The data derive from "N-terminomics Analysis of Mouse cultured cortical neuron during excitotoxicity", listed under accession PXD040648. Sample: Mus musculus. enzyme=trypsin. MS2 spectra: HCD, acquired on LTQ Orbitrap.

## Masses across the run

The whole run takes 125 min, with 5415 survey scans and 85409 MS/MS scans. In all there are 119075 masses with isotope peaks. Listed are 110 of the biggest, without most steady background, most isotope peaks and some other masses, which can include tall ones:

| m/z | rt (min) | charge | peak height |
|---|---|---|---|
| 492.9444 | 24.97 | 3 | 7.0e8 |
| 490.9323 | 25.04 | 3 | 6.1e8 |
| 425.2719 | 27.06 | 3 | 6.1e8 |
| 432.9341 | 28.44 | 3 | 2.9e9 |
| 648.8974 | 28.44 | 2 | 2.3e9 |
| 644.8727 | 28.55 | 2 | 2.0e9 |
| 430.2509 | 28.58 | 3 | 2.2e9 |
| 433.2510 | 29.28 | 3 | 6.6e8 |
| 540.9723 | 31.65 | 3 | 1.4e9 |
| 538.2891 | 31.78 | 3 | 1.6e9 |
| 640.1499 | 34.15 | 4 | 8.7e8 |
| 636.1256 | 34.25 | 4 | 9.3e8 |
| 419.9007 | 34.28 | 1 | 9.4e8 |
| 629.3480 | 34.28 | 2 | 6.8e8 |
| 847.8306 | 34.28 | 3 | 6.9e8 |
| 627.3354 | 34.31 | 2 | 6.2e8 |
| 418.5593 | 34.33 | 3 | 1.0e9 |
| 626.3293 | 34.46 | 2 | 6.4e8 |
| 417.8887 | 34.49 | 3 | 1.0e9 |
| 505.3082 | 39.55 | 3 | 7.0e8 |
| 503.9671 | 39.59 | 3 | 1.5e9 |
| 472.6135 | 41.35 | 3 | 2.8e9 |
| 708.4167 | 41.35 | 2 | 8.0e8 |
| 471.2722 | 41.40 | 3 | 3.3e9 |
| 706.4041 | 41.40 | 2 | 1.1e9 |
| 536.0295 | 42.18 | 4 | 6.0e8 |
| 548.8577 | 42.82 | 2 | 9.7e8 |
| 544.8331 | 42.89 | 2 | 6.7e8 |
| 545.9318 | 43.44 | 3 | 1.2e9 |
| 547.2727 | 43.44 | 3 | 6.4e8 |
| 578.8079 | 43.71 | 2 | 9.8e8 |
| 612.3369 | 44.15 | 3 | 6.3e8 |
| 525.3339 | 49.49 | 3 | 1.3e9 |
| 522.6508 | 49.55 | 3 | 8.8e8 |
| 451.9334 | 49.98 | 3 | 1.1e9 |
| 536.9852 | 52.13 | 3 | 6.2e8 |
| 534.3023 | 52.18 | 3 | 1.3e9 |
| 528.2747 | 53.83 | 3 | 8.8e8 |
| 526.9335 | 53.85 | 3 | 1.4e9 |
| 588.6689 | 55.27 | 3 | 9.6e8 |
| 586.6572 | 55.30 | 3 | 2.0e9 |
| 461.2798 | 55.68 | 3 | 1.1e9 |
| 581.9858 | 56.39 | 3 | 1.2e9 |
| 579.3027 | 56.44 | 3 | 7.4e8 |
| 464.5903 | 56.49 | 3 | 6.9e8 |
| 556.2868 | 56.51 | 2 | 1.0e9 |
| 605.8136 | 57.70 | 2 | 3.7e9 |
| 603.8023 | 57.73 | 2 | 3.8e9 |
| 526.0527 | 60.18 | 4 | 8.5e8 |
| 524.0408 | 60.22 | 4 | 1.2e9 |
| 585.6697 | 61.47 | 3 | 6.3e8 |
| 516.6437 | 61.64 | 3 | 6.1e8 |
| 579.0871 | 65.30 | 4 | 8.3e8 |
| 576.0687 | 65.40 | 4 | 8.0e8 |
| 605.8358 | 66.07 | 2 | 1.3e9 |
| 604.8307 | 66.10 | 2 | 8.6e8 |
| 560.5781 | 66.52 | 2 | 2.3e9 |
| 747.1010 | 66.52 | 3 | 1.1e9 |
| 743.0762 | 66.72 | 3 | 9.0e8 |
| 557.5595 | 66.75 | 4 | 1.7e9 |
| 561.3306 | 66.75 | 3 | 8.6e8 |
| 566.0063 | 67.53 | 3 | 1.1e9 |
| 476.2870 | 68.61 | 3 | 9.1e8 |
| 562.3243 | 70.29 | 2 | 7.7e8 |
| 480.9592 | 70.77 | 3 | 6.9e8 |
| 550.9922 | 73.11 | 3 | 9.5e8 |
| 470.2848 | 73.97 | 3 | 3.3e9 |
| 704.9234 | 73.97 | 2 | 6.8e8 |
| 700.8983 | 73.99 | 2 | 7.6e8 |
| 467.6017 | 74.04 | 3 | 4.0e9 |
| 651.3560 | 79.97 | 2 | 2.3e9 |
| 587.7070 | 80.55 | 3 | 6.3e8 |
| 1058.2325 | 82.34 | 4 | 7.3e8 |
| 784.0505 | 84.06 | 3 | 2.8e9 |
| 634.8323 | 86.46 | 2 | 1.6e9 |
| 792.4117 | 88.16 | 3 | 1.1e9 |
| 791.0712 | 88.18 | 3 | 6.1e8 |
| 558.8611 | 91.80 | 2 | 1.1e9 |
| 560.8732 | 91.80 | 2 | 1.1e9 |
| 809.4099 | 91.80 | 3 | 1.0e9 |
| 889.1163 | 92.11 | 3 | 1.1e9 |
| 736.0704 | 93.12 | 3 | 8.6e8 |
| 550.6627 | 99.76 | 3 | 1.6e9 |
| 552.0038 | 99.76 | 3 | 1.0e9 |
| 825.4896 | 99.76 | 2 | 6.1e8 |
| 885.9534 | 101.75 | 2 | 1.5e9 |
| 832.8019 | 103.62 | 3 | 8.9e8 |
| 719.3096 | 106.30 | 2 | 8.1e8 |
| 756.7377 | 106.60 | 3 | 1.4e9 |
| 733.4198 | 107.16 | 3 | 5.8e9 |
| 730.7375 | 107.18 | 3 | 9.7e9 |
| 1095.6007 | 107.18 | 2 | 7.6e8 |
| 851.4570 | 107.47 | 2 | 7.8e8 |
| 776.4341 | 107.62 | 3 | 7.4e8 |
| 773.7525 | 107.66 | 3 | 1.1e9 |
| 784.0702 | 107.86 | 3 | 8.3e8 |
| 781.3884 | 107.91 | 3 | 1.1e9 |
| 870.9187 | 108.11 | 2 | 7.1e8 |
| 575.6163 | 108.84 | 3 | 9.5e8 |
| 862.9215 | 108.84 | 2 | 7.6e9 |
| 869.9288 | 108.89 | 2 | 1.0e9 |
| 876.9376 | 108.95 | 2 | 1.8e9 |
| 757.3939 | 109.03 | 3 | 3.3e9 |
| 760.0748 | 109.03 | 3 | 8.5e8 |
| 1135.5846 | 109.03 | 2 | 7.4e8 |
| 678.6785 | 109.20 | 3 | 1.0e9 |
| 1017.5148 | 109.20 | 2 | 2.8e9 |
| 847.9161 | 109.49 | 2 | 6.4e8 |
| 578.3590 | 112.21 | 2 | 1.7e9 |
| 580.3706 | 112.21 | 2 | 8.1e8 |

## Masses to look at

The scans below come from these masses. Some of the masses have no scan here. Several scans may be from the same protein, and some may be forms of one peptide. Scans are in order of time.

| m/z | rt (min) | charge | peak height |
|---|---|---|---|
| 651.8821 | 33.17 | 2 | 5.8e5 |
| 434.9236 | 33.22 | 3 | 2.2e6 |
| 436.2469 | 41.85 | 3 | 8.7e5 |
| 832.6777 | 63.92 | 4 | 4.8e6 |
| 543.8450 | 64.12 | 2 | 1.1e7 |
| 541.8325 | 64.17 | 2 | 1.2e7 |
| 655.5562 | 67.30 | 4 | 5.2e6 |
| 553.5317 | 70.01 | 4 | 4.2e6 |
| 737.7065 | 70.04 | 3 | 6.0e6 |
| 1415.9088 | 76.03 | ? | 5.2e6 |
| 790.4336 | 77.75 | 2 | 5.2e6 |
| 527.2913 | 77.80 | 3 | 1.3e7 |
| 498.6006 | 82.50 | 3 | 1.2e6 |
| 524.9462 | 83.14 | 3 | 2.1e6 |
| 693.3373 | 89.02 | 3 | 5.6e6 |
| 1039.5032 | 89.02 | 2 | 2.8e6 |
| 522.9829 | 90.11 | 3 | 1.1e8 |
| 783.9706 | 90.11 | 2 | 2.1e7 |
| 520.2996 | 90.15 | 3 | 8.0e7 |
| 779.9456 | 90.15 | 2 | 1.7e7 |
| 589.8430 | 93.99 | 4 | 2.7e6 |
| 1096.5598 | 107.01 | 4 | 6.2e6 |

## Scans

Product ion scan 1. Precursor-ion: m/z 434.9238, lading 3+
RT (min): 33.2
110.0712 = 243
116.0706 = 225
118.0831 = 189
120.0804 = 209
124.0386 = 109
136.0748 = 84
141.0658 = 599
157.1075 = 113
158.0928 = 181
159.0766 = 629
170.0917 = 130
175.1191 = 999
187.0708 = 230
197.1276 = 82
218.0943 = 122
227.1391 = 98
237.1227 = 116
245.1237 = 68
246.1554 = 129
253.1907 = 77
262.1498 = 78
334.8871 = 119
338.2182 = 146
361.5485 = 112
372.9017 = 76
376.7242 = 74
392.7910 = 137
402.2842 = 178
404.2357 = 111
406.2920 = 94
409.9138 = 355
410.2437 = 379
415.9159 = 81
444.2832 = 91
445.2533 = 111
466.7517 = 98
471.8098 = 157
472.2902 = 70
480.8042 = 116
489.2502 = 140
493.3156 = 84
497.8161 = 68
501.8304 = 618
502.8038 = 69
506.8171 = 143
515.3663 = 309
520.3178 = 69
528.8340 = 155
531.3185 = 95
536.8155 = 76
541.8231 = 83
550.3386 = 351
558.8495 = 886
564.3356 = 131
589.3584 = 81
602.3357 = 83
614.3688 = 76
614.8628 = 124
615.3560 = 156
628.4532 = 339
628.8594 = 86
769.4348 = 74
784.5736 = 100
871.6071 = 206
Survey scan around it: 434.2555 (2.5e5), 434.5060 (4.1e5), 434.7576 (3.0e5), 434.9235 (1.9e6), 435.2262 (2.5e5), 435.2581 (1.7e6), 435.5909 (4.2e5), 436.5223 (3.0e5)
Assignment: GENMSK[Dimethyl]ILK[Dimethyl]AR
How sure: good
Other contenders: n/a
From: Asparagine--tRNA ligase, cytoplasmic (Nars1, Q8BP47)
Fragment ions: y1-H2O (157.1075), y1-NH3 (158.0928), a2 (159.0766), y1 (175.1191), b2 (187.0708), y2 (246.1554), y8+++ (334.8871), y9+++ (372.9017), y6++ (392.7910), y3 (402.2842), y10+++ (415.9159), int. NMSK[Dimethyl] (489.2502), y8-NH3++ (493.3156), y8++ (501.8304), y4 (515.3663), y9-NH3++ (550.3386), y9++ (558.8495), y10-H2O++ (614.3688), y10-NH3++ (614.8628), y5 (628.4532), y6 (784.5736), y7 (871.6071)

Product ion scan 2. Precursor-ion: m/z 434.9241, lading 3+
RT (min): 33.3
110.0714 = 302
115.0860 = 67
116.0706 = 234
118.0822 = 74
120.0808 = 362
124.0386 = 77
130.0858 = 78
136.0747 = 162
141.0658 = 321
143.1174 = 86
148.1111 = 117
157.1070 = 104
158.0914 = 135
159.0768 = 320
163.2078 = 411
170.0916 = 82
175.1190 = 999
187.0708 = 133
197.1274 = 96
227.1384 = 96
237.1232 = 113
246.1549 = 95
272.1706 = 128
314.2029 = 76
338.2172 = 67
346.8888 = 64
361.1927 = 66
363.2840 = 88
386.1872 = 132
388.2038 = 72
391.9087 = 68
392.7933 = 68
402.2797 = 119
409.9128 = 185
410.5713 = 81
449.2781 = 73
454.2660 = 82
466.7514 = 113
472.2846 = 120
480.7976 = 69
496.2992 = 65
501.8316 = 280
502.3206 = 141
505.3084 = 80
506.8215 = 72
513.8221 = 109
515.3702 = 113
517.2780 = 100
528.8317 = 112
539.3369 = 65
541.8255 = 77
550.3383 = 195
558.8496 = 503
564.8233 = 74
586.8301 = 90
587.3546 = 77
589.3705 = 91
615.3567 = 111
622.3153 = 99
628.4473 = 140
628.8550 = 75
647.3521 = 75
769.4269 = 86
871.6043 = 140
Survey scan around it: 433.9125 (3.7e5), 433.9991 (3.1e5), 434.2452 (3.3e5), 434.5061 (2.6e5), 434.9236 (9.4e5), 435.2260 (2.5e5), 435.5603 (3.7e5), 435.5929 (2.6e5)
The same precursor as scan 1 and at about the same time. The peaks in common include that scan's y2, y3, y4, y5, y6++, y7, y8++ and y9++.
Assignment: GENMSK[Dimethyl]ILK[Dimethyl]AR
How sure: good
Other contenders: n/a
From: Asparagine--tRNA ligase, cytoplasmic (Nars1, Q8BP47)
Fragment ions: y1-H2O (157.1070), y1-NH3 (158.0914), a2 (159.0768), y1 (175.1190), b2 (187.0708), y2 (246.1549), b7-NH3++ (386.1872), y6++ (392.7933), y3 (402.2797), y8++ (501.8316), y4 (515.3702), y9-NH3++ (550.3383), y9++ (558.8496), b10++ (564.8233), y5 (628.4473), y7 (871.6043)

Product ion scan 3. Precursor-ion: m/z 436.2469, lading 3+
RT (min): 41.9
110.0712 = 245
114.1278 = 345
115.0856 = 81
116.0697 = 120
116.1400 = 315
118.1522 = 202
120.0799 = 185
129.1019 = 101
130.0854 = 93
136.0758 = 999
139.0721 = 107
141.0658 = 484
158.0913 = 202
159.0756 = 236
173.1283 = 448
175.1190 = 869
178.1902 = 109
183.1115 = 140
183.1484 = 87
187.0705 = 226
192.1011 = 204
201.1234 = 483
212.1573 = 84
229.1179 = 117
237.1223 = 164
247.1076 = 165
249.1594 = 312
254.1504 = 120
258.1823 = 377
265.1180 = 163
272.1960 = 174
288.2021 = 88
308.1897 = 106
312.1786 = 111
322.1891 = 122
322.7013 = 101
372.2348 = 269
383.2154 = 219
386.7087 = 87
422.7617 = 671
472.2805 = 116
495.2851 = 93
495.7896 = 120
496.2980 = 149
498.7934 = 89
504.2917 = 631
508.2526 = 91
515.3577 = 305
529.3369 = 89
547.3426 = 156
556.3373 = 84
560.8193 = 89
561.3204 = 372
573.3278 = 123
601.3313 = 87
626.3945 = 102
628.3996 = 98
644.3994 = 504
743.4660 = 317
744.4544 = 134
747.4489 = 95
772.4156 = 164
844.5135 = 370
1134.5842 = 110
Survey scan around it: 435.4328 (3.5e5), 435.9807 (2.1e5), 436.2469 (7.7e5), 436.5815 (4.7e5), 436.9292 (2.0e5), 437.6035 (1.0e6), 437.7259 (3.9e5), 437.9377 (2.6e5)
Assignment: ADLYTVESK[Dimethyl]K[Dimethyl]P
How sure: good
Other contenders: n/a
From: Omega-amidase NIT2 (Nit2, Q9JHW2)
Fragment ions: y1 (116.0697), immonium Y (136.0758), a2 (159.0756), b2 (187.0705), y4++ (258.1823), y2 (272.1960), y5++ (322.7013), y6++ (372.2348), y7++ (422.7617), y8-H2O++ (495.2851), y8++ (504.2917), y4 (515.3577), int. ESK[Dimethyl]K[Dimethyl] (529.3369), y5-H2O (626.3945), y5 (644.3994), y6 (743.4660), y7 (844.5135)

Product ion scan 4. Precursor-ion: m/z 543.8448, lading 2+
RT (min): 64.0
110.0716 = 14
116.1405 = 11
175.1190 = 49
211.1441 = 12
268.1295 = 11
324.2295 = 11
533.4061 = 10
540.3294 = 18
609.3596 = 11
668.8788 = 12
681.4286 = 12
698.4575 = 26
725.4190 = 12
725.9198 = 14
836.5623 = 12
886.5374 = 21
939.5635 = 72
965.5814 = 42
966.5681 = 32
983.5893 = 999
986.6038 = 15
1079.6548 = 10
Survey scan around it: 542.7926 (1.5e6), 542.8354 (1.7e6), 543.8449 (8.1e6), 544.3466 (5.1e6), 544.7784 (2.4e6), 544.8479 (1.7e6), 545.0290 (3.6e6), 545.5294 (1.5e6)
Assignment: [Dimethyl:2H(4)]-APSTPLLTVR
How sure: tentative
Other contenders: n/a
From: Eukaryotic translation initiation factor 2A (Eif2a, Q8BJW6), if the peptide is right
Fragment ions: y1 (175.1190), int. PL (211.1441), int. PLL (324.2295), int. PSTPLL (609.3596), y6-NH3 (681.4286), y6 (698.4575), y8 (886.5374), y9-H2O (965.5814), y9-NH3 (966.5681), y9 (983.5893)

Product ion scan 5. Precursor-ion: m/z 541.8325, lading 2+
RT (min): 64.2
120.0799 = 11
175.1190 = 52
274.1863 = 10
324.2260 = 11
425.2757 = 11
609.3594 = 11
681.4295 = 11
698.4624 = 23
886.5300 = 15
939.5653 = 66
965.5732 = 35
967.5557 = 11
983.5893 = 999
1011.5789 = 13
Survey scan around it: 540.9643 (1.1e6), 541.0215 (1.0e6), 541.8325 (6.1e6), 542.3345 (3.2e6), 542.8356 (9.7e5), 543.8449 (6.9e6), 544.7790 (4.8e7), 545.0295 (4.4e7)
Assignment: [Dimethyl]-APSTPLLTVR
How sure: good
Other contenders: n/a
From: Eukaryotic translation initiation factor 2A (Eif2a, Q8BJW6)
Fragment ions: y1 (175.1190), y2 (274.1863), int. PLL (324.2260), int. TPLL (425.2757), int. PSTPLL (609.3594), y6-NH3 (681.4295), y6 (698.4624), y8 (886.5300), y9-H2O (965.5732), y9 (983.5893)

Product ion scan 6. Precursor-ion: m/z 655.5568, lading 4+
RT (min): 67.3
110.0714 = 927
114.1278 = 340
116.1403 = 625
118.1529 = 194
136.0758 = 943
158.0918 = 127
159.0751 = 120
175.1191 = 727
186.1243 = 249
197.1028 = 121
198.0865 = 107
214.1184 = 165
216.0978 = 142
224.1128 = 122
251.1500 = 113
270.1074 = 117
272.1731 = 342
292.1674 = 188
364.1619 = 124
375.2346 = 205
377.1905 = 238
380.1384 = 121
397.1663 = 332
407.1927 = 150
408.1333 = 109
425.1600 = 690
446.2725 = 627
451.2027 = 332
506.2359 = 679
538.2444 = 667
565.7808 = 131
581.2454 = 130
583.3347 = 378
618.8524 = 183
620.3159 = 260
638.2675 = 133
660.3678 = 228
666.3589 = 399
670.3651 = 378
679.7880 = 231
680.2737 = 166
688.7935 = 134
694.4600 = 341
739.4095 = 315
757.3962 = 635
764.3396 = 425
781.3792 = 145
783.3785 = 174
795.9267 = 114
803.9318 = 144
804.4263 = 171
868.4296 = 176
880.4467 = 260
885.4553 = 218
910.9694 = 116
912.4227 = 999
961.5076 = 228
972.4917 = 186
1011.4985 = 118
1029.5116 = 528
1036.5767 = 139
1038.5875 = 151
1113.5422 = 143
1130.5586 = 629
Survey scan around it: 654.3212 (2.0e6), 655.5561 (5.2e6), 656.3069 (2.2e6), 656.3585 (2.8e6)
Assignment: [Acetyl]-MNHLPEHMENTLTGSQSSHASLR
How sure: firm
Other contenders: n/a
From: STARD3 N-terminal-like protein (Stard3nl, Q9DCI3)
Fragment ions: immonium H (110.0714), y1-NH3 (158.0918), int. TG (159.0751), y1 (175.1191), int. NT-H2O (198.0865), int. NT (216.0978), int. HL (251.1500), y5++ (292.1674), int. PEH (364.1619), y3 (375.2346), a3 (397.1663), b3-NH3 (408.1333), b3 (425.1600), y4 (446.2725), b7++ (451.2027), b4 (538.2444), y11++ (565.7808), b9++ (581.2454), y5 (583.3347), b10++ (638.2675), y6 (670.3651), b11-H2O++ (679.7880), b11-NH3++ (680.2737), b11++ (688.7935), y7 (757.3962), b6 (764.3396), y8-NH3 (868.4296), y8 (885.4553), y9 (972.4917), y10-H2O (1011.4985), y10 (1029.5116), y11-NH3 (1113.5422), y11 (1130.5586)

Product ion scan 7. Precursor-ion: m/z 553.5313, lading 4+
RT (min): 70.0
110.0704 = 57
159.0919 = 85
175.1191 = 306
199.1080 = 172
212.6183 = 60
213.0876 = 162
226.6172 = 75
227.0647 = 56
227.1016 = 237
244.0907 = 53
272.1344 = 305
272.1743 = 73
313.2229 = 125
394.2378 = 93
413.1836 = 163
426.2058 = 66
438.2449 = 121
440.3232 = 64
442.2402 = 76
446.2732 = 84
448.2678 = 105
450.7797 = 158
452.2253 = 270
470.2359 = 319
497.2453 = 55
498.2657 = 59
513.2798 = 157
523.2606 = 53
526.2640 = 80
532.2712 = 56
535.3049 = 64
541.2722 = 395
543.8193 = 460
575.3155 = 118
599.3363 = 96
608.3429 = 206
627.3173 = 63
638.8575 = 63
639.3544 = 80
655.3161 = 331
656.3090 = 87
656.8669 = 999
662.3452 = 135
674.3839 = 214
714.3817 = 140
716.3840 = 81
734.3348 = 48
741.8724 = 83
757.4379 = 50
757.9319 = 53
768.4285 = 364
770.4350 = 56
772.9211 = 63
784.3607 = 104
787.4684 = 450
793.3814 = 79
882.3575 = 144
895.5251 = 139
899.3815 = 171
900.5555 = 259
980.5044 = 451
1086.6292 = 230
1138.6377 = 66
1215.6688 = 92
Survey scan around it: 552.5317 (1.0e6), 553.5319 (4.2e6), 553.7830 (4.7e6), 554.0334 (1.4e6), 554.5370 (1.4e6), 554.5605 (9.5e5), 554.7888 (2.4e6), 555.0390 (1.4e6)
Assignment: RDPTANEDPEWILVEK[Dimethyl]DR
How sure: good
Other contenders: n/a
From: Reticulocalbin-2 (Rcn2, Q8BP92)
Fragment ions: immonium W (159.0919), y1 (175.1191), int. PT (199.1080), int. DP (213.0876), b4-H2O++ (226.6172), int. PE (227.1016), int. NE (244.0907), b2 (272.1344), y6++ (394.2378), int. PEW (413.1836), y10+++ (438.2449), a4 (442.2402), y3 (446.2732), y7++ (450.7797), b4-H2O (452.2253), b4 (470.2359), a5 (513.2798), b5-H2O (523.2606), int. PEWI (526.2640), y8-NH3++ (535.3049), b5 (541.2722), y8++ (543.8193), y4 (575.3155), y9-H2O++ (599.3363), y9++ (608.3429), a6 (627.3173), int. PEWIL (639.3544), b6 (655.3161), y10++ (656.8669), y5 (674.3839), y11++ (714.3817), y6-NH3 (770.4350), b7 (784.3607), y6 (787.4684), b8-NH3 (882.3575), b8 (899.3815), y7 (900.5555), y8 (1086.6292), y9 (1215.6688)

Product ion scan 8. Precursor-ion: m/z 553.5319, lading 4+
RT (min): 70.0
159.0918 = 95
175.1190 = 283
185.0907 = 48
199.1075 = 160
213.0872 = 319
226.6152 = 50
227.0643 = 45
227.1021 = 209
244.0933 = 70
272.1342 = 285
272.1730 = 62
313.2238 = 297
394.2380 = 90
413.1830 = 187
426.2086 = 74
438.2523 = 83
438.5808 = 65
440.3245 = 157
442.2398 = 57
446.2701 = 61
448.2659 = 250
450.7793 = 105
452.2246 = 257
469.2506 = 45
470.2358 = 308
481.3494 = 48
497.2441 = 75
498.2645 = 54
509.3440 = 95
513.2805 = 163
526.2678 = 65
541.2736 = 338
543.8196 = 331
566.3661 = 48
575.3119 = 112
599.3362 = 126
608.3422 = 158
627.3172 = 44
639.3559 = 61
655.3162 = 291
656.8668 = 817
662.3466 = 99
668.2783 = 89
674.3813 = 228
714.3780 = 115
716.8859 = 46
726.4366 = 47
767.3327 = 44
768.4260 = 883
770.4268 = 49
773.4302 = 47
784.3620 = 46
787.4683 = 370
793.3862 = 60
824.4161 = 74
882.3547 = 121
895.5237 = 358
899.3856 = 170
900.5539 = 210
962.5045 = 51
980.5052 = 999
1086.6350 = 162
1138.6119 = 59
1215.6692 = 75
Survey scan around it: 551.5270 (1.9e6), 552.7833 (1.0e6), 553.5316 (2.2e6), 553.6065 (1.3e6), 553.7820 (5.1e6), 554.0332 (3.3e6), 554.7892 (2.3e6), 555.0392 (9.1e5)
The same precursor as scan 7 and at about the same time. The peaks in common include that scan's y7++, y8, y8++, y9, y9++, y10++, y10+++ and y11++.
Assignment: RDPTANEDPEWILVEK[Dimethyl]DR
How sure: good
Other contenders: n/a
From: Reticulocalbin-2 (Rcn2, Q8BP92)
Fragment ions: immonium W (159.0918), y1 (175.1190), int. DP-CO (185.0907), int. PT (199.1075), int. DP (213.0872), b4-H2O++ (226.6152), int. PE (227.1021), int. NE (244.0933), b2 (272.1342), y6++ (394.2380), int. PEW (413.1830), y10+++ (438.2523), a4 (442.2398), y3 (446.2701), y7++ (450.7793), b4-H2O (452.2246), b4 (470.2358), a5 (513.2805), int. PEWI (526.2678), b5 (541.2736), y8++ (543.8196), y4 (575.3119), y9-H2O++ (599.3362), y9++ (608.3422), a6 (627.3172), b6 (655.3162), y10++ (656.8668), y5 (674.3813), y11++ (714.3780), b7-NH3 (767.3327), b7 (784.3620), y6 (787.4683), b8-NH3 (882.3547), b8 (899.3856), y7 (900.5539), y8 (1086.6350), y9 (1215.6692)

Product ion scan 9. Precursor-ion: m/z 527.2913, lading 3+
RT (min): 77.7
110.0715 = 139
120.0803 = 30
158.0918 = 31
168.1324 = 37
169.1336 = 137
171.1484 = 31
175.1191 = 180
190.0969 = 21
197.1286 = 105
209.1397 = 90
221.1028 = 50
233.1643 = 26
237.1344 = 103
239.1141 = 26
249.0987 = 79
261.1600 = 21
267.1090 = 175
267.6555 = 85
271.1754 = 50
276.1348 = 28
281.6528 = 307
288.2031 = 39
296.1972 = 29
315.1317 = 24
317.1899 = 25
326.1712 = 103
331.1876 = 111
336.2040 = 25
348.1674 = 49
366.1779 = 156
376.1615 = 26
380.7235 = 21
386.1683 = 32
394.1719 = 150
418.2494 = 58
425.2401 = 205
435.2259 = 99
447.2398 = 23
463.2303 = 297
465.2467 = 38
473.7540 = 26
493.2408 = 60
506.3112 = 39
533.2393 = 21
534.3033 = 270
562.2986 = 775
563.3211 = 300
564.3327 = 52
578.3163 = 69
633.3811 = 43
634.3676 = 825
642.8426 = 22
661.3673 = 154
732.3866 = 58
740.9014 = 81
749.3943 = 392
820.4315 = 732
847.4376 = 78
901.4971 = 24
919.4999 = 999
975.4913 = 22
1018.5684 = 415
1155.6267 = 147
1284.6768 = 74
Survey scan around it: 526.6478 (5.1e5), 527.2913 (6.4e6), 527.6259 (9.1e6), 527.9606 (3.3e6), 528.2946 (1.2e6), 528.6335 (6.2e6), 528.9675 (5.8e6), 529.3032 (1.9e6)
Assignment: [Dimethyl]-APVEHVVADAGAFLR
How sure: good
Other contenders: n/a
From: RNA-binding protein NOB1 (Nob1, Q8BW10)
Fragment ions: immonium H (110.0715), immonium F (120.0803), y1-NH3 (158.0918), a2 (169.1336), y1 (175.1191), b2 (197.1286), int. HV-CO (209.1397), int. FL-CO (233.1643), int. HV (237.1344), int. EH-CO (239.1141), int. EH-H2O (249.0987), int. FL (261.1600), int. EH (267.1090), y2-NH3 (271.1754), int. GAF (276.1348), b5++ (281.6528), y2 (288.2031), b3 (296.1972), int. ADAG (315.1317), int. PVE (326.1712), b6++ (331.1876), int. HVV (336.2040), int. VEH-H2O (348.1674), int. VEH (366.1779), b7++ (380.7235), y3-NH3 (418.2494), b4 (425.2401), int. PVEH (463.2303), int. VEHV (465.2467), b9++ (473.7540), y4 (506.3112), a5 (534.3033), b5 (562.2986), y11++ (578.3163), y6 (634.3676), y12++ (642.8426), b6 (661.3673), y14-NH3++ (732.3866), y14++ (740.9014), y7 (749.3943), y8 (820.4315), y9-H2O (901.4971), y9 (919.4999), y10 (1018.5684), y11 (1155.6267), y12 (1284.6768)

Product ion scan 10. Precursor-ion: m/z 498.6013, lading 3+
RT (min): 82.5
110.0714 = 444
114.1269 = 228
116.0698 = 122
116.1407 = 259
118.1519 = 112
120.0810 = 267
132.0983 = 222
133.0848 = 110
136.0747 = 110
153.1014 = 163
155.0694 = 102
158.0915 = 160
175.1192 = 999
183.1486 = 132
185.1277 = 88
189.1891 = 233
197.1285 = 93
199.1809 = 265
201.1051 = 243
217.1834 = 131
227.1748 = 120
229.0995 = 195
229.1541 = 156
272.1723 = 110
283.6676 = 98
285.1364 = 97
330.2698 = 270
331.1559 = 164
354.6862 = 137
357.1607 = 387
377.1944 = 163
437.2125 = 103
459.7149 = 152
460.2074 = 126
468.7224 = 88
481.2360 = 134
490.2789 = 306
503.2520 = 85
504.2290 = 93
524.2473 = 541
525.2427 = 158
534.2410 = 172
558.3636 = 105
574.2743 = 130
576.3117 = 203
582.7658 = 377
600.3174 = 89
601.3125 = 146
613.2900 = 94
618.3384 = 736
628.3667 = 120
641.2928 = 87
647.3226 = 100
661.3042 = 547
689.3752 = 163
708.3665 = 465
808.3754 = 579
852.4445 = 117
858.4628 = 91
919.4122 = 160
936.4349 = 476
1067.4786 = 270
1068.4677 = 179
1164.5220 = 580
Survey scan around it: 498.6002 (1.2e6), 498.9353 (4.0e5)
Assignment: [Dimethyl]-DIHSINPAQLMAR
How sure: good
Other contenders: n/a
From: STARD3 N-terminal-like protein (Stard3nl, Q9DCI3)
Fragment ions: immonium H (110.0714), a1 (116.0698), y1-NH3 (158.0915), y1 (175.1192), a2 (229.1541), b6++ (354.6862), y3 (377.1944), b4 (481.2360), y4 (490.2789), b5-H2O (576.3117), y5-NH3 (601.3125), y5 (618.3384), y6 (689.3752), b6 (708.3665)

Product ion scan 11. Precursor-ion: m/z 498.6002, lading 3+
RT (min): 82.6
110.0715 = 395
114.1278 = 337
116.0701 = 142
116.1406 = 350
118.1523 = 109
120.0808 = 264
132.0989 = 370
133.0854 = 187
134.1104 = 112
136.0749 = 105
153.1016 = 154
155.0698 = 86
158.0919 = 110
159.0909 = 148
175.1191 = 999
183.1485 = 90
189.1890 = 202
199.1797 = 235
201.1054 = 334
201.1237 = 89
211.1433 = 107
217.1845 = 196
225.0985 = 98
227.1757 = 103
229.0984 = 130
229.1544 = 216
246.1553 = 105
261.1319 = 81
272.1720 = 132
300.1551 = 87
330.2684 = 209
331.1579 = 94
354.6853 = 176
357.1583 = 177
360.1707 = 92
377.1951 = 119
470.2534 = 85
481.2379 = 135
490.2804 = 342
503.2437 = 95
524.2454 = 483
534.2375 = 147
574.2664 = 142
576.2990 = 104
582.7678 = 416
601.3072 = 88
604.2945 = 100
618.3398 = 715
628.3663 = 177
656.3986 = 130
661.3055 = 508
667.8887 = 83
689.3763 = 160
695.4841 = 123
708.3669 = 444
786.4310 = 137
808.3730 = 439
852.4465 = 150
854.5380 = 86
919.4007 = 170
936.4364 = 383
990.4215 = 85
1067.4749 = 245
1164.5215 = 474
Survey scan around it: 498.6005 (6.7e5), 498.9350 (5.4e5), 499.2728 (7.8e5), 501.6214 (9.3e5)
The same precursor as scan 10 and at about the same time. Recurring here: scan 10's b4, b6, b6++, y1, y3, y4, y5 and y6.
Assignment: [Dimethyl]-DIHSINPAQLMAR
How sure: good
Other contenders: n/a
From: STARD3 N-terminal-like protein (Stard3nl, Q9DCI3)
Fragment ions: immonium H (110.0715), a1 (116.0701), y1-NH3 (158.0919), y1 (175.1191), a2 (229.1544), y2 (246.1553), b6++ (354.6853), y3-NH3 (360.1707), y3 (377.1951), b4 (481.2379), y4 (490.2804), y5-NH3 (601.3072), y5 (618.3398), y6 (689.3763), b6 (708.3669), y7 (786.4310)

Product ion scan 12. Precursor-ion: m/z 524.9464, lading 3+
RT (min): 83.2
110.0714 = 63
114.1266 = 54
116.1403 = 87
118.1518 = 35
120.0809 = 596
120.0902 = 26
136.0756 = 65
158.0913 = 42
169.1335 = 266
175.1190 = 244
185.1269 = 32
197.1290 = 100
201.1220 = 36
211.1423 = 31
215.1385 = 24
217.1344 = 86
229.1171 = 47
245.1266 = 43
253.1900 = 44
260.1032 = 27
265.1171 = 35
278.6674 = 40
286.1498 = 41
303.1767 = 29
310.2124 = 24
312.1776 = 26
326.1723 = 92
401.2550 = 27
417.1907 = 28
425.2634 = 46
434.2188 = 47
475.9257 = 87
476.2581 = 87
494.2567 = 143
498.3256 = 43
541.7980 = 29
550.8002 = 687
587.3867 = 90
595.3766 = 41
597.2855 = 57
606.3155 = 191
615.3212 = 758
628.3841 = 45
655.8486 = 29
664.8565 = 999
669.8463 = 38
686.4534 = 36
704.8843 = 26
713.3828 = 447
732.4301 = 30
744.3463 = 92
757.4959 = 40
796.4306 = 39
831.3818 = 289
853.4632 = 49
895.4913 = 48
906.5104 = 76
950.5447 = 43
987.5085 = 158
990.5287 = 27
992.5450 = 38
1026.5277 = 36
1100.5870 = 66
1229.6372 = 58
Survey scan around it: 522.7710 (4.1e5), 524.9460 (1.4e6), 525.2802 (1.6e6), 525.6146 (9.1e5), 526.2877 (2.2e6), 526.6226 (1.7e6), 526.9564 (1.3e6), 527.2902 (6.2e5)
Assignment: FPVEIK[Dimethyl]SFYMQR
How sure: good
Other contenders: n/a
From: Asparagine--tRNA ligase, cytoplasmic (Nars1, Q8BP47)
Fragment ions: immonium F (120.0809), immonium Y (136.0756), y1-NH3 (158.0913), int. PV-CO (169.1335), y1 (175.1190), int. PV (197.1290), int. VE-CO (201.1220), a2 (217.1344), int. VE (229.1171), b2 (245.1266), y2-NH3 (286.1498), y2 (303.1767), int. PVE (326.1723), y3-NH3 (417.1907), y3 (434.2188), y11+++ (475.9257), y11+++ 13C (476.2581), y7++ (494.2567), int. VEIK[Dimethyl] (498.3256), y8-H2O++ (541.7980), y8++ (550.8002), y4 (597.2855), y9-H2O++ (606.3155), y9++ (615.3212), y10-H2O++ (655.8486), y10++ (664.8565), y11++ (713.3828), y5 (744.3463), y6 (831.3818), y7 (987.5085), y8 (1100.5870), y9 (1229.6372)

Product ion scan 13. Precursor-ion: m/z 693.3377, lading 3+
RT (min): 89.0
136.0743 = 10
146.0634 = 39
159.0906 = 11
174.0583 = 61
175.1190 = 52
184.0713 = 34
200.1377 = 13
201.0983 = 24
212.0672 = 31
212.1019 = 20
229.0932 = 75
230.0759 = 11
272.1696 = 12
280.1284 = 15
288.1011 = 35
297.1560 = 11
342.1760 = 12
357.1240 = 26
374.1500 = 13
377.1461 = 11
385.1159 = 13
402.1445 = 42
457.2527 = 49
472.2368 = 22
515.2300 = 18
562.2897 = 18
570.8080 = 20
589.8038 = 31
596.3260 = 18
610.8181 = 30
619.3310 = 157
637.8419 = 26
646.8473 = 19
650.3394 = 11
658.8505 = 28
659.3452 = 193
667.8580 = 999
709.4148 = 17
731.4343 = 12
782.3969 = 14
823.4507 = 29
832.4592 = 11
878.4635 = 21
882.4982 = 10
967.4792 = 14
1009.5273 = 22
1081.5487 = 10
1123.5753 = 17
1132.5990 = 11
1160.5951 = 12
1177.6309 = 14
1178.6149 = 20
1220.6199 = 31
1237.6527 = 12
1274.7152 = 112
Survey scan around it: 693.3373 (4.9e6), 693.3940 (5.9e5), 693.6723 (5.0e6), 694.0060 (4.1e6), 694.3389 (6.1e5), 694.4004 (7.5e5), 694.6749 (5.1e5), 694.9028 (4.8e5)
Assignment: [Acetyl]-MNNLNDPPNWNIRPNAR
How sure: firm
Other contenders: n/a
From: Coiled-coil domain-containing protein 127 (Ccdc127, Q3TC33)
Fragment ions: a1 (146.0634), immonium W (159.0906), b1 (174.0583), y1 (175.1190), int. NN-CO (201.0983), int. PN (212.1019), int. NN (229.0932), int. ND (230.0759), b2 (288.1011), int. NNL (342.1760), a3 (374.1500), b3-NH3 (385.1159), b3 (402.1445), y4 (457.2527), b4 (515.2300), y9-NH3++ (562.2897), y9++ (570.8080), y5-NH3 (596.3260), y10-NH3++ (610.8181), y10++ (619.3310), y11-NH3++ (659.3452), y11++ (667.8580), y6-NH3 (709.4148), y13++ (782.3969), y7-NH3 (823.4507), y8-NH3 (1009.5273), y9-NH3 (1123.5753), y10-NH3 (1220.6199), y10 (1237.6527)

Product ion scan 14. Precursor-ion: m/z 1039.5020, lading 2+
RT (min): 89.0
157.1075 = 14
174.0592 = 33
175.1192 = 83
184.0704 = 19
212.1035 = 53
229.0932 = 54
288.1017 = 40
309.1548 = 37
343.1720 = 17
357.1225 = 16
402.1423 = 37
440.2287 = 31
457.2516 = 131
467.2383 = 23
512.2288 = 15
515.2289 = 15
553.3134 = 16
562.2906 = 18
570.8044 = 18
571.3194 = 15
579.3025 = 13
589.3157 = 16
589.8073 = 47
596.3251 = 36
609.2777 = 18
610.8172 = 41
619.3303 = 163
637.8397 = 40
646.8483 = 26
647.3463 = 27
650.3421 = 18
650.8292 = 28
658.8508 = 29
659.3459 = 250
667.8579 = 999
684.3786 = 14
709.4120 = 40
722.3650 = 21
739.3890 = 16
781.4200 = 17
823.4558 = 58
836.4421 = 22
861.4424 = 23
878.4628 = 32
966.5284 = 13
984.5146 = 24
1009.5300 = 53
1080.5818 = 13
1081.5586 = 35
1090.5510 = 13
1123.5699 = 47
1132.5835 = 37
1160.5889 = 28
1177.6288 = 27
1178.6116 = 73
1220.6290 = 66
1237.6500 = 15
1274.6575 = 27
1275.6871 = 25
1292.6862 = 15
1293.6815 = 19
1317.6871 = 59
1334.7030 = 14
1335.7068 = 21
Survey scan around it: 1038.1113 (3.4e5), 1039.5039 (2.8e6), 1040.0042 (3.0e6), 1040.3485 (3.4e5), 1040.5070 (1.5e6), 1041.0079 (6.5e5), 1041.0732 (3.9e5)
Same neutral mass as scan 13, at another charge and at about the same time. Shared peaks include scan 13's b3, b4, y1, y4, y9++, y10, y10++ and y11++.
Assignment: [Acetyl]-MNNLNDPPNWNIRPNAR
How sure: firm
Other contenders: n/a
From: Coiled-coil domain-containing protein 127 (Ccdc127, Q3TC33)
Fragment ions: y1-H2O (157.1075), b1 (174.0592), y1 (175.1192), int. PN (212.1035), int. NN (229.0932), b2 (288.1017), int. PPN (309.1548), y3-NH3 (343.1720), b3 (402.1423), y4-NH3 (440.2287), y4 (457.2516), int. PNWN (512.2288), b4 (515.2289), y9-NH3++ (562.2906), y9++ (570.8044), y5-NH3 (596.3251), int. PPNWN (609.2777), y10-NH3++ (610.8172), y10++ (619.3303), y11-NH3++ (659.3459), y11++ (667.8579), y6-NH3 (709.4120), int. PPNWNI (722.3650), y7-NH3 (823.4558), y8-NH3 (1009.5300), y9-NH3 (1123.5699), y10-NH3 (1220.6290), y10 (1237.6500), y11-NH3 (1317.6871), y11 (1334.7030), y11 13C (1335.7068)

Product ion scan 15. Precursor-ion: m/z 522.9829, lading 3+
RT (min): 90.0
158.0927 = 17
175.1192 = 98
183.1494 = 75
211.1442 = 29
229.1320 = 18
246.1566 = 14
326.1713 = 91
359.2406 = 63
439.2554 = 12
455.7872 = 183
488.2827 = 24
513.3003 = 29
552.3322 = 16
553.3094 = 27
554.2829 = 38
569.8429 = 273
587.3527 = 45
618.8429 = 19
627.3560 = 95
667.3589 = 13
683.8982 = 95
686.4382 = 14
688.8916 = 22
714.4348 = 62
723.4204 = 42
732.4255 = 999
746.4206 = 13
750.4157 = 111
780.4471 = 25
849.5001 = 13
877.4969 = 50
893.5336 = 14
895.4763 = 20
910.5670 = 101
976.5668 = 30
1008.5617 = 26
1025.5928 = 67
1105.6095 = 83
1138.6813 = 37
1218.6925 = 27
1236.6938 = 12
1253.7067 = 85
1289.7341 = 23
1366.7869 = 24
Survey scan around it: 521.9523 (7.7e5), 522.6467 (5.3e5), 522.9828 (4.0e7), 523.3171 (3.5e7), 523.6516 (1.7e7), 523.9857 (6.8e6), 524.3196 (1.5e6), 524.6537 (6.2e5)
Assignment: [Dimethyl:2H(4)]-APLDLDK[Dimethyl:2H(4)]YVEIAR
How sure: good
Other contenders: n/a
From: Serine/threonine-protein phosphatase 6 catalytic subunit (Ppp6c, Q9CQR6)
Fragment ions: y1-NH3 (158.0927), y1 (175.1192), int. PL-CO (183.1494), int. PL (211.1442), y2-NH3 (229.1320), y2 (246.1566), int. PLD (326.1713), y3 (359.2406), int. PLDL (439.2554), y7++ (455.7872), y4 (488.2827), y8++ (513.3003), int. LDK[Dimethyl:2H(4)]Y (552.3322), int. PLDLD (554.2829), y9++ (569.8429), y5 (587.3527), y10-NH3++ (618.8429), y10++ (627.3560), y11++ (683.8982), int. PLDLDK[Dimethyl:2H(4)] (714.4348), y12-H2O++ (723.4204), y12++ (732.4255), y6 (750.4157), y7-NH3 (893.5336), y7 (910.5670), y8-NH3 (1008.5617), y8 (1025.5928), y9 (1138.6813), y10 (1253.7067), y11 (1366.7869)

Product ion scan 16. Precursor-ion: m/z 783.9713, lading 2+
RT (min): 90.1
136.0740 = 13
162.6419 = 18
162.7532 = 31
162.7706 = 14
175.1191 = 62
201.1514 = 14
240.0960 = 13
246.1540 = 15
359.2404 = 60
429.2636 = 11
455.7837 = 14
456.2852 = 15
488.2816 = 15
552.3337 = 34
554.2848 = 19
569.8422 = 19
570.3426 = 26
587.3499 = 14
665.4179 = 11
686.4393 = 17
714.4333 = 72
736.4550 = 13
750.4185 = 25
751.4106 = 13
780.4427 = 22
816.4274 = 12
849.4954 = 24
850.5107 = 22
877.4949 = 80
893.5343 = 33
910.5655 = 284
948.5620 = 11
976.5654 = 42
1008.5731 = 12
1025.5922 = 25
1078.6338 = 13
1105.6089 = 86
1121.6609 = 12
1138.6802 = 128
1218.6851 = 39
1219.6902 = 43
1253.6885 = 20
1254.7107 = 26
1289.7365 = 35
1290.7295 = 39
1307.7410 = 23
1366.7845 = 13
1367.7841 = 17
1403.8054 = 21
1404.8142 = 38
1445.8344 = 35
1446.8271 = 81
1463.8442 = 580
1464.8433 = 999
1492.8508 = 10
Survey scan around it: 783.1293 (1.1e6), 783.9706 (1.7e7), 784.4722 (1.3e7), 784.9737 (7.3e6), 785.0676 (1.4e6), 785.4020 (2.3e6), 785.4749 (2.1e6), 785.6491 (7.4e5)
The same neutral mass as scan 15, in a different charge state and at about the same time. Recurring here: that scan's y6, y7, y7++, y8, y9, y9++, y10 and y11.
Assignment: [Dimethyl:2H(4)]-APLDLDK[Dimethyl:2H(4)]YVEIAR
How sure: good
Other contenders: n/a
From: Serine/threonine-protein phosphatase 6 catalytic subunit (Ppp6c, Q9CQR6)
Fragment ions: immonium Y (136.0740), y1 (175.1191), b2 (201.1514), y2 (246.1540), y3 (359.2404), b4 (429.2636), y7++ (455.7837), y7++ 13C (456.2852), y4 (488.2816), int. LDK[Dimethyl:2H(4)]Y (552.3337), int. PLDLD (554.2848), y9++ (569.8422), y9++ 13C (570.3426), y5 (587.3499), int. PLDLDK[Dimethyl:2H(4)] (714.4333), y6 (750.4185), y7-NH3 (893.5343), y7 (910.5655), y8-NH3 (1008.5731), y8 (1025.5922), y9-NH3 (1121.6609), y9 (1138.6802), y10 (1253.6885), y11 (1366.7845), y11 13C (1367.7841), y12-H2O (1445.8344), y12-NH3 (1446.8271), y12 (1463.8442), y12 13C (1464.8433)

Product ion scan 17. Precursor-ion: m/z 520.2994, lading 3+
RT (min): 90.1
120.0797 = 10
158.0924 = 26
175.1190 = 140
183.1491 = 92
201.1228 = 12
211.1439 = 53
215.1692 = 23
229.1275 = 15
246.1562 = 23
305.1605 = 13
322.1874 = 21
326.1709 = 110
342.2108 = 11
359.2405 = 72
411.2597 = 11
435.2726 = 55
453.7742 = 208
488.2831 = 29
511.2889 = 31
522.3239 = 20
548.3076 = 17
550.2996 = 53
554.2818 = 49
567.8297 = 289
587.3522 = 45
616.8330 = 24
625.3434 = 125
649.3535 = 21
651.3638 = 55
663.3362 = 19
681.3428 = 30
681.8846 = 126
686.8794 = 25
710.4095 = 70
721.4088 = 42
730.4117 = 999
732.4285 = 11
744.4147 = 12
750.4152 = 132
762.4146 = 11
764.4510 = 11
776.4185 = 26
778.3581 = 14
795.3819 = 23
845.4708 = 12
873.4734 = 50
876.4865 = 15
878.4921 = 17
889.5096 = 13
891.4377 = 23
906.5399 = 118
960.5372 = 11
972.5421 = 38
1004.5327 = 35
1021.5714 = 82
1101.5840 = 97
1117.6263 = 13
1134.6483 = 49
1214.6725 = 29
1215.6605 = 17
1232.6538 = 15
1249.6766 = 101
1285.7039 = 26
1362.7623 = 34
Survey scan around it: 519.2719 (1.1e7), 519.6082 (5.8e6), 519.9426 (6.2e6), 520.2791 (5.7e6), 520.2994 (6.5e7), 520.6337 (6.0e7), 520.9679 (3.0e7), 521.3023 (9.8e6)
Compared with scan 15, this peptide measures about 8.05 Da lighter. The peaks in common include that scan's y1, y2, y3, y4, y5 and y6.
Assignment: [Dimethyl]-APLDLDK[Dimethyl]YVEIAR
How sure: good
Other contenders: n/a
From: Serine/threonine-protein phosphatase 6 catalytic subunit (Ppp6c, Q9CQR6)
Fragment ions: y1-NH3 (158.0924), y1 (175.1190), int. PL-CO (183.1491), int. PL (211.1439), y2-NH3 (229.1275), y2 (246.1562), int. PLD (326.1709), y3-NH3 (342.2108), y3 (359.2405), y7++ (453.7742), y4 (488.2831), y8++ (511.2889), int. LDK[Dimethyl]Y (548.3076), int. PLDLD (554.2818), y9++ (567.8297), y5 (587.3522), y10-NH3++ (616.8330), y10++ (625.3434), y11++ (681.8846), int. PLDLDK[Dimethyl] (710.4095), y12-H2O++ (721.4088), y12++ (730.4117), y6 (750.4152), y7-NH3 (889.5096), y7 (906.5399), b8 (972.5421), y8-NH3 (1004.5327), y8 (1021.5714), y9-NH3 (1117.6263), y9 (1134.6483), y10-NH3 (1232.6538), y10 (1249.6766), y11 (1362.7623)

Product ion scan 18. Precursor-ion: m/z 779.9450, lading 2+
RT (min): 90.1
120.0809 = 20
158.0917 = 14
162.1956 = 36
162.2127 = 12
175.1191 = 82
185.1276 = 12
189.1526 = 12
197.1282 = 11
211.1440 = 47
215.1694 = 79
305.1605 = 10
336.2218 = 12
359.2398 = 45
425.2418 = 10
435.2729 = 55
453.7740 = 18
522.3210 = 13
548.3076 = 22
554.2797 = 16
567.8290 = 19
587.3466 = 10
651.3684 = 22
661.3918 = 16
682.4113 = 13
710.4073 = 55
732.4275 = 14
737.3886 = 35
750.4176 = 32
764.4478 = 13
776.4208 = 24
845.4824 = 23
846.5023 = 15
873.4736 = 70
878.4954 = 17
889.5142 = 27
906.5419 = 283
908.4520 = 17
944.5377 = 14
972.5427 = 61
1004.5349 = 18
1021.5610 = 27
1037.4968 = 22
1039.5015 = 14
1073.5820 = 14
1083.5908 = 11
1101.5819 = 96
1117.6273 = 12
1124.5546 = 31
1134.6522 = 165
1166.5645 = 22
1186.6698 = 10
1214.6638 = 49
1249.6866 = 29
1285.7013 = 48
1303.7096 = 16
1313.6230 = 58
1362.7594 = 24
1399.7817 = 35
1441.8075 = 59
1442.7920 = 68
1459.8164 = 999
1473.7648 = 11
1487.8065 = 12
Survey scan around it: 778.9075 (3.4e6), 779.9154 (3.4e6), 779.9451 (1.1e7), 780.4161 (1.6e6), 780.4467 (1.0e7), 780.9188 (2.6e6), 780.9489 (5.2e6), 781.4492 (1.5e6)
Same neutral mass as scan 17, in a different charge state and at about the same time. Recurring here: scan 17's y6, y7, y7++, y8, y9, y9++, y10 and y11.
Assignment: [Dimethyl]-APLDLDK[Dimethyl]YVEIAR
How sure: good
Other contenders: n/a
From: Serine/threonine-protein phosphatase 6 catalytic subunit (Ppp6c, Q9CQR6)
Fragment ions: y1-NH3 (158.0917), y1 (175.1191), int. IA (185.1276), b2 (197.1282), int. PL (211.1440), y3 (359.2398), b4 (425.2418), y7++ (453.7740), int. LDK[Dimethyl]Y (548.3076), int. PLDLD (554.2797), y9++ (567.8290), y5 (587.3466), int. PLDLDK[Dimethyl] (710.4073), y6 (750.4176), y7-NH3 (889.5142), y7 (906.5419), b8 (972.5427), y8-NH3 (1004.5349), y8 (1021.5610), y9-NH3 (1117.6273), y9 (1134.6522), y10 (1249.6866), y11 (1362.7594), y12-H2O (1441.8075), y12-NH3 (1442.7920), y12 (1459.8164)

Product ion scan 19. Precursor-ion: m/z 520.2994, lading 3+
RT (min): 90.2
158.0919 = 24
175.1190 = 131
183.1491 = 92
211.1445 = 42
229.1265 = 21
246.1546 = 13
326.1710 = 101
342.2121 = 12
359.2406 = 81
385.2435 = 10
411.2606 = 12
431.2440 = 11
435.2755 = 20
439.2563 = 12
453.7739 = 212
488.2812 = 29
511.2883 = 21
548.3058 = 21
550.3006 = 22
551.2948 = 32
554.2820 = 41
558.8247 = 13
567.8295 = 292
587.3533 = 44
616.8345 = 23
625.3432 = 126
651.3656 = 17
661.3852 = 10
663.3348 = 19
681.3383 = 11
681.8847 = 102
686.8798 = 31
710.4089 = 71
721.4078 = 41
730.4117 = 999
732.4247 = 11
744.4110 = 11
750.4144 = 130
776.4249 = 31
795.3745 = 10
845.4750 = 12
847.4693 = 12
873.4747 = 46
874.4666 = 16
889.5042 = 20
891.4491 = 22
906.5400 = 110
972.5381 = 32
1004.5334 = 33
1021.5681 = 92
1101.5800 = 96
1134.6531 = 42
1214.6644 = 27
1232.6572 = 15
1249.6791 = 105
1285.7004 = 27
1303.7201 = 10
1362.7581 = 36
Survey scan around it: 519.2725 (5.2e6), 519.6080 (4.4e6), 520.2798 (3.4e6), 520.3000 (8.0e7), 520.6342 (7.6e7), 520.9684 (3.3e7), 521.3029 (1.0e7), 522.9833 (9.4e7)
The same precursor as scan 17 and at about the same time. Recurring here: that scan's y8++, y9, y9++, y10, y10++, y11, y11++ and y12++.
Assignment: [Dimethyl]-APLDLDK[Dimethyl]YVEIAR
How sure: good
Other contenders: n/a
From: Serine/threonine-protein phosphatase 6 catalytic subunit (Ppp6c, Q9CQR6)
Fragment ions: y1-NH3 (158.0919), y1 (175.1190), int. PL-CO (183.1491), int. PL (211.1445), y2-NH3 (229.1265), y2 (246.1546), int. PLD (326.1710), y3-NH3 (342.2121), y3 (359.2406), int. LDK[Dimethyl] (385.2435), int. PLDL (439.2563), y7++ (453.7739), y4 (488.2812), y8++ (511.2883), int. LDK[Dimethyl]Y (548.3058), int. PLDLD (554.2820), y9-H2O++ (558.8247), y9++ (567.8295), y5 (587.3533), y10-NH3++ (616.8345), y10++ (625.3432), y11++ (681.8847), int. PLDLDK[Dimethyl] (710.4089), y12-H2O++ (721.4078), y12++ (730.4117), y6 (750.4144), y7 (906.5400), b8 (972.5381), y8-NH3 (1004.5334), y8 (1021.5681), y9 (1134.6531), y10-NH3 (1232.6572), y10 (1249.6791), y11 (1362.7581)

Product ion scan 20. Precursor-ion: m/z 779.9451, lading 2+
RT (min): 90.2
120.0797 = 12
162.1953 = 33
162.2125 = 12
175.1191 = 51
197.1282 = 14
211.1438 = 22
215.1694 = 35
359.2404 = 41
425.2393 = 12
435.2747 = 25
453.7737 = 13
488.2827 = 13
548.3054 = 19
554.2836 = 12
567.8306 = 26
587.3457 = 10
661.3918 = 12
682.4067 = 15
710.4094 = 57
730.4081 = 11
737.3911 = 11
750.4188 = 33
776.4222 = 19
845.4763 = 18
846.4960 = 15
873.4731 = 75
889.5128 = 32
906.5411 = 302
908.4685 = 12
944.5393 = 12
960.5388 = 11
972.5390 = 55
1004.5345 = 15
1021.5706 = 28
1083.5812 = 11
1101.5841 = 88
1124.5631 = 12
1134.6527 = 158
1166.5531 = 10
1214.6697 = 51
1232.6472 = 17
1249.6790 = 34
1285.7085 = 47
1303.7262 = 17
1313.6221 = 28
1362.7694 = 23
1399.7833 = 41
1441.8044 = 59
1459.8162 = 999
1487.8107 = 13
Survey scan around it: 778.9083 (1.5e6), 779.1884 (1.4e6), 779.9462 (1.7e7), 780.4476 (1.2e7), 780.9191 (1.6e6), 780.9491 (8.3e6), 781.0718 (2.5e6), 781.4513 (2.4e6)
Same precursor as scan 18 and at about the same time. Recurring here: scan 18's y7, y7++, y8, y9, y9++, y10, y11 and y12.
Assignment: [Dimethyl]-APLDLDK[Dimethyl]YVEIAR
How sure: good
Other contenders: n/a
From: Serine/threonine-protein phosphatase 6 catalytic subunit (Ppp6c, Q9CQR6)
Fragment ions: y1 (175.1191), b2 (197.1282), int. PL (211.1438), y3 (359.2404), b4 (425.2393), y7++ (453.7737), y4 (488.2827), int. LDK[Dimethyl]Y (548.3054), int. PLDLD (554.2836), y9++ (567.8306), y5 (587.3457), int. PLDLDK[Dimethyl] (710.4094), y12++ (730.4081), y6 (750.4188), y7-NH3 (889.5128), y7 (906.5411), a8 (944.5393), b8 (972.5390), y8-NH3 (1004.5345), y8 (1021.5706), y9 (1134.6527), y10-NH3 (1232.6472), y10 (1249.6790), y11 (1362.7694), y12-H2O (1441.8044), y12 (1459.8162)

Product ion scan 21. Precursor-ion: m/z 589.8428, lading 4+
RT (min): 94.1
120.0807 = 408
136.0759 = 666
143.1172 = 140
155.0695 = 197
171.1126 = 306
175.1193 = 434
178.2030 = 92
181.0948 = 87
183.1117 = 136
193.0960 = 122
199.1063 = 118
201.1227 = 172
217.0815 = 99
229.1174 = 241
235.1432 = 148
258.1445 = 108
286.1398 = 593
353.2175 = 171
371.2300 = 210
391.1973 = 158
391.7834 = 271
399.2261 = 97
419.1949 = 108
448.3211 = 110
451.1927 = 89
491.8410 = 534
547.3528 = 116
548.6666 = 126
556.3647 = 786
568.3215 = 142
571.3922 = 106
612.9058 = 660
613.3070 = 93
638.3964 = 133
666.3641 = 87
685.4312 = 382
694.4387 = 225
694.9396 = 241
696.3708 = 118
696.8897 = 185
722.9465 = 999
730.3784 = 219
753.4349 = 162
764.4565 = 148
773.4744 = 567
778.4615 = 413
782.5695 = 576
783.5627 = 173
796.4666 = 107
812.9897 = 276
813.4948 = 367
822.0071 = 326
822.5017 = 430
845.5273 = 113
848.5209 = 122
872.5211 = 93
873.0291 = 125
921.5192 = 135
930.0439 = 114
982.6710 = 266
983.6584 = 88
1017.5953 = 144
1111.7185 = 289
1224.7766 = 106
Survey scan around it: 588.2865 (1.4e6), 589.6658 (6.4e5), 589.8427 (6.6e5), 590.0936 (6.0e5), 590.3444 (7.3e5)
Assignment: LDGLVDTPTGYIESLPK[Dimethyl]VVK[Dimethyl]R
How sure: good
Other contenders: n/a
From: Nucleosome assembly protein 1-like 1 (Nap1l1, P28656)
Fragment ions: immonium Y (136.0759), int. GL-CO (143.1172), int. GL (171.1126), y1 (175.1193), int. TP (199.1063), a2 (201.1227), int. DT (217.0815), b2 (229.1174), a3 (258.1445), b3 (286.1398), a4 (371.2300), y6++ (391.7834), b4 (399.2261), int. PTGY (419.1949), y7++ (448.3211), y8++ (491.8410), y9-H2O++ (547.3528), y9++ (556.3647), y10++ (612.9058), y11-H2O++ (685.4312), y11++ (694.4387), y11++ 13C (694.9396), y12++ (722.9465), y13-H2O++ (764.4565), y13++ (773.4744), y6 (782.5695), y14-H2O++ (812.9897), y14-NH3++ (813.4948), y14++ (822.0071), y14++ 13C (822.5017), y15++ (872.5211), y15++ 13C (873.0291), y16-NH3++ (921.5192), y16++ (930.0439), y8 (982.6710), y9 (1111.7185)

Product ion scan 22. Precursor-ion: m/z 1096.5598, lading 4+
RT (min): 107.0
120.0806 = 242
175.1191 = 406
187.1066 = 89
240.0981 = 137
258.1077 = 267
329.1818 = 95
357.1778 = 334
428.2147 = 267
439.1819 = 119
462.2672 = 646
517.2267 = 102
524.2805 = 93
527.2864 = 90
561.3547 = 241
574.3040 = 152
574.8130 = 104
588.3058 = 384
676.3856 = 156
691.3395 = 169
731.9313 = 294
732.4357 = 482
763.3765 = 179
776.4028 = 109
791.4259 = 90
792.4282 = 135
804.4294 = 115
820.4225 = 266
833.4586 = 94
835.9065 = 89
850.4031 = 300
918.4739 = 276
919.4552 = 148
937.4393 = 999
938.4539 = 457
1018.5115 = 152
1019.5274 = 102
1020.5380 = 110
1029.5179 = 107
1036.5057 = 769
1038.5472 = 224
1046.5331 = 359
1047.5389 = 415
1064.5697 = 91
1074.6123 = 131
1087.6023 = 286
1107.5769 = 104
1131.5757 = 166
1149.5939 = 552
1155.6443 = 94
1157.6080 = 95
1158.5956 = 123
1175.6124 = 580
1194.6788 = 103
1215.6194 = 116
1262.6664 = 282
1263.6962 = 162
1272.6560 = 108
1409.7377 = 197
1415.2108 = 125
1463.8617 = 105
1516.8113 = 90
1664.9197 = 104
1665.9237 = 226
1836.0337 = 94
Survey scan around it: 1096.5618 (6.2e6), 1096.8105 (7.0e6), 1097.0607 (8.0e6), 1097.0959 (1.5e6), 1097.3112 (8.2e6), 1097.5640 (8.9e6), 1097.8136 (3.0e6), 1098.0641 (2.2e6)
Assignment: [Dimethyl]-TGSNEFK[Dimethyl]LNQPPEDGISSVK[Dimethyl]FSPNTSQFLLVSSWDTSVR
How sure: tentative
Other contenders: n/a
From: Mitotic checkpoint protein BUB3 (Bub3, Q9WVA3), if the peptide is right
Fragment ions: immonium F (120.0806), y1 (175.1191), b2 (187.1066), int. PPED (439.1819), y4 (462.2672), b5 (517.2267), b9++ (524.2805), b10++ (588.3058), y6 (763.3765), y20+++ (776.4028), a7 (792.4282), b7 (820.4225), b15++ (835.9065), y7 (850.4031), y8 (937.4393), y9-H2O (1018.5115), b9-H2O (1029.5179), y9 (1036.5057), b9 (1047.5389), y10-H2O (1131.5757), y10 (1149.5939), b10-H2O (1157.6080), b10-NH3 (1158.5956), b10 (1175.6124), b22-NH3++ (1215.6194), y11 (1262.6664), b11 (1272.6560), y12 (1409.7377), b26-NH3++ (1415.2108)

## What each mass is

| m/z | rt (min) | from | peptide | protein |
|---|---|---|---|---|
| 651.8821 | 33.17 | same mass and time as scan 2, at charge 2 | GENMSK[Dimethyl]ILK[Dimethyl]AR | Nars1 |
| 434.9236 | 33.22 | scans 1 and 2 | GENMSK[Dimethyl]ILK[Dimethyl]AR | Nars1 |
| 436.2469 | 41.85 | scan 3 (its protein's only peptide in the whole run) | ADLYTVESK[Dimethyl]K[Dimethyl]P | Nit2 (rests on one peptide) |
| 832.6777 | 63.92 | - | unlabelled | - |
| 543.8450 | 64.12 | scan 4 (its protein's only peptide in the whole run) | [Dimethyl:2H(4)]-APSTPLLTVR (only a guess) | Eif2a, if the peptide is right (rests on one peptide) |
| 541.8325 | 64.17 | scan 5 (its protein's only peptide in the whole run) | [Dimethyl]-APSTPLLTVR | Eif2a (rests on one peptide) |
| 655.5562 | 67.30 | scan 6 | [Acetyl]-MNHLPEHMENTLTGSQSSHASLR | Stard3nl |
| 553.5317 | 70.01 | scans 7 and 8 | RDPTANEDPEWILVEK[Dimethyl]DR | Rcn2 |
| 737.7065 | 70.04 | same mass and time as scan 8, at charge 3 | RDPTANEDPEWILVEK[Dimethyl]DR | Rcn2 |
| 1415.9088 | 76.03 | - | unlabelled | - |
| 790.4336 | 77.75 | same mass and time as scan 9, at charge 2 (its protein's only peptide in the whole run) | [Dimethyl]-APVEHVVADAGAFLR | Nob1 (rests on one peptide) |
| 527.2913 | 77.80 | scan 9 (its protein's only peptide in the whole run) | [Dimethyl]-APVEHVVADAGAFLR | Nob1 (rests on one peptide) |
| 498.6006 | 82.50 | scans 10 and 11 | [Dimethyl]-DIHSINPAQLMAR | Stard3nl |
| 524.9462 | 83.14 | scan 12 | FPVEIK[Dimethyl]SFYMQR | Nars1 |
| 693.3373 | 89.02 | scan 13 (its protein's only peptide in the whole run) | [Acetyl]-MNNLNDPPNWNIRPNAR | Ccdc127 (rests on one peptide) |
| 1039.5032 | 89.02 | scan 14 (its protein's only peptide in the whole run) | [Acetyl]-MNNLNDPPNWNIRPNAR | Ccdc127 (rests on one peptide) |
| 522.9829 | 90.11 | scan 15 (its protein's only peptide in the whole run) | [Dimethyl:2H(4)]-APLDLDK[Dimethyl:2H(4)]YVEIAR | Ppp6c (rests on one peptide) |
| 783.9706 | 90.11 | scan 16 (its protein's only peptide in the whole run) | [Dimethyl:2H(4)]-APLDLDK[Dimethyl:2H(4)]YVEIAR | Ppp6c (rests on one peptide) |
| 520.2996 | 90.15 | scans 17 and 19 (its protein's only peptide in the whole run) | [Dimethyl]-APLDLDK[Dimethyl]YVEIAR | Ppp6c (rests on one peptide) |
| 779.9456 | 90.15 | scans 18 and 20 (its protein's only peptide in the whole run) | [Dimethyl]-APLDLDK[Dimethyl]YVEIAR | Ppp6c (rests on one peptide) |
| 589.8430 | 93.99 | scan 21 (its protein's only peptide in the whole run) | LDGLVDTPTGYIESLPK[Dimethyl]VVK[Dimethyl]R | Nap1l1 (rests on one peptide) |
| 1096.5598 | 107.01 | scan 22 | [Dimethyl]-TGSNEFK[Dimethyl]LNQPPEDGISSVK[Dimethyl]FSPNTSQFLLVSSWDTSVR (only a guess) | Bub3, if the peptide is right |

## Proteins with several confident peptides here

- Scans 1, 2 and 12: 2 peptides of Asparagine--tRNA ligase, cytoplasmic (Nars1, Q8BP47). These scans cover residues 250-260 and 451-462 of its 559 residues.
- Scans 6, 10 and 11: 2 peptides of STARD3 N-terminal-like protein (Stard3nl, Q9DCI3). These scans cover residues 1-36 of its 235 residues.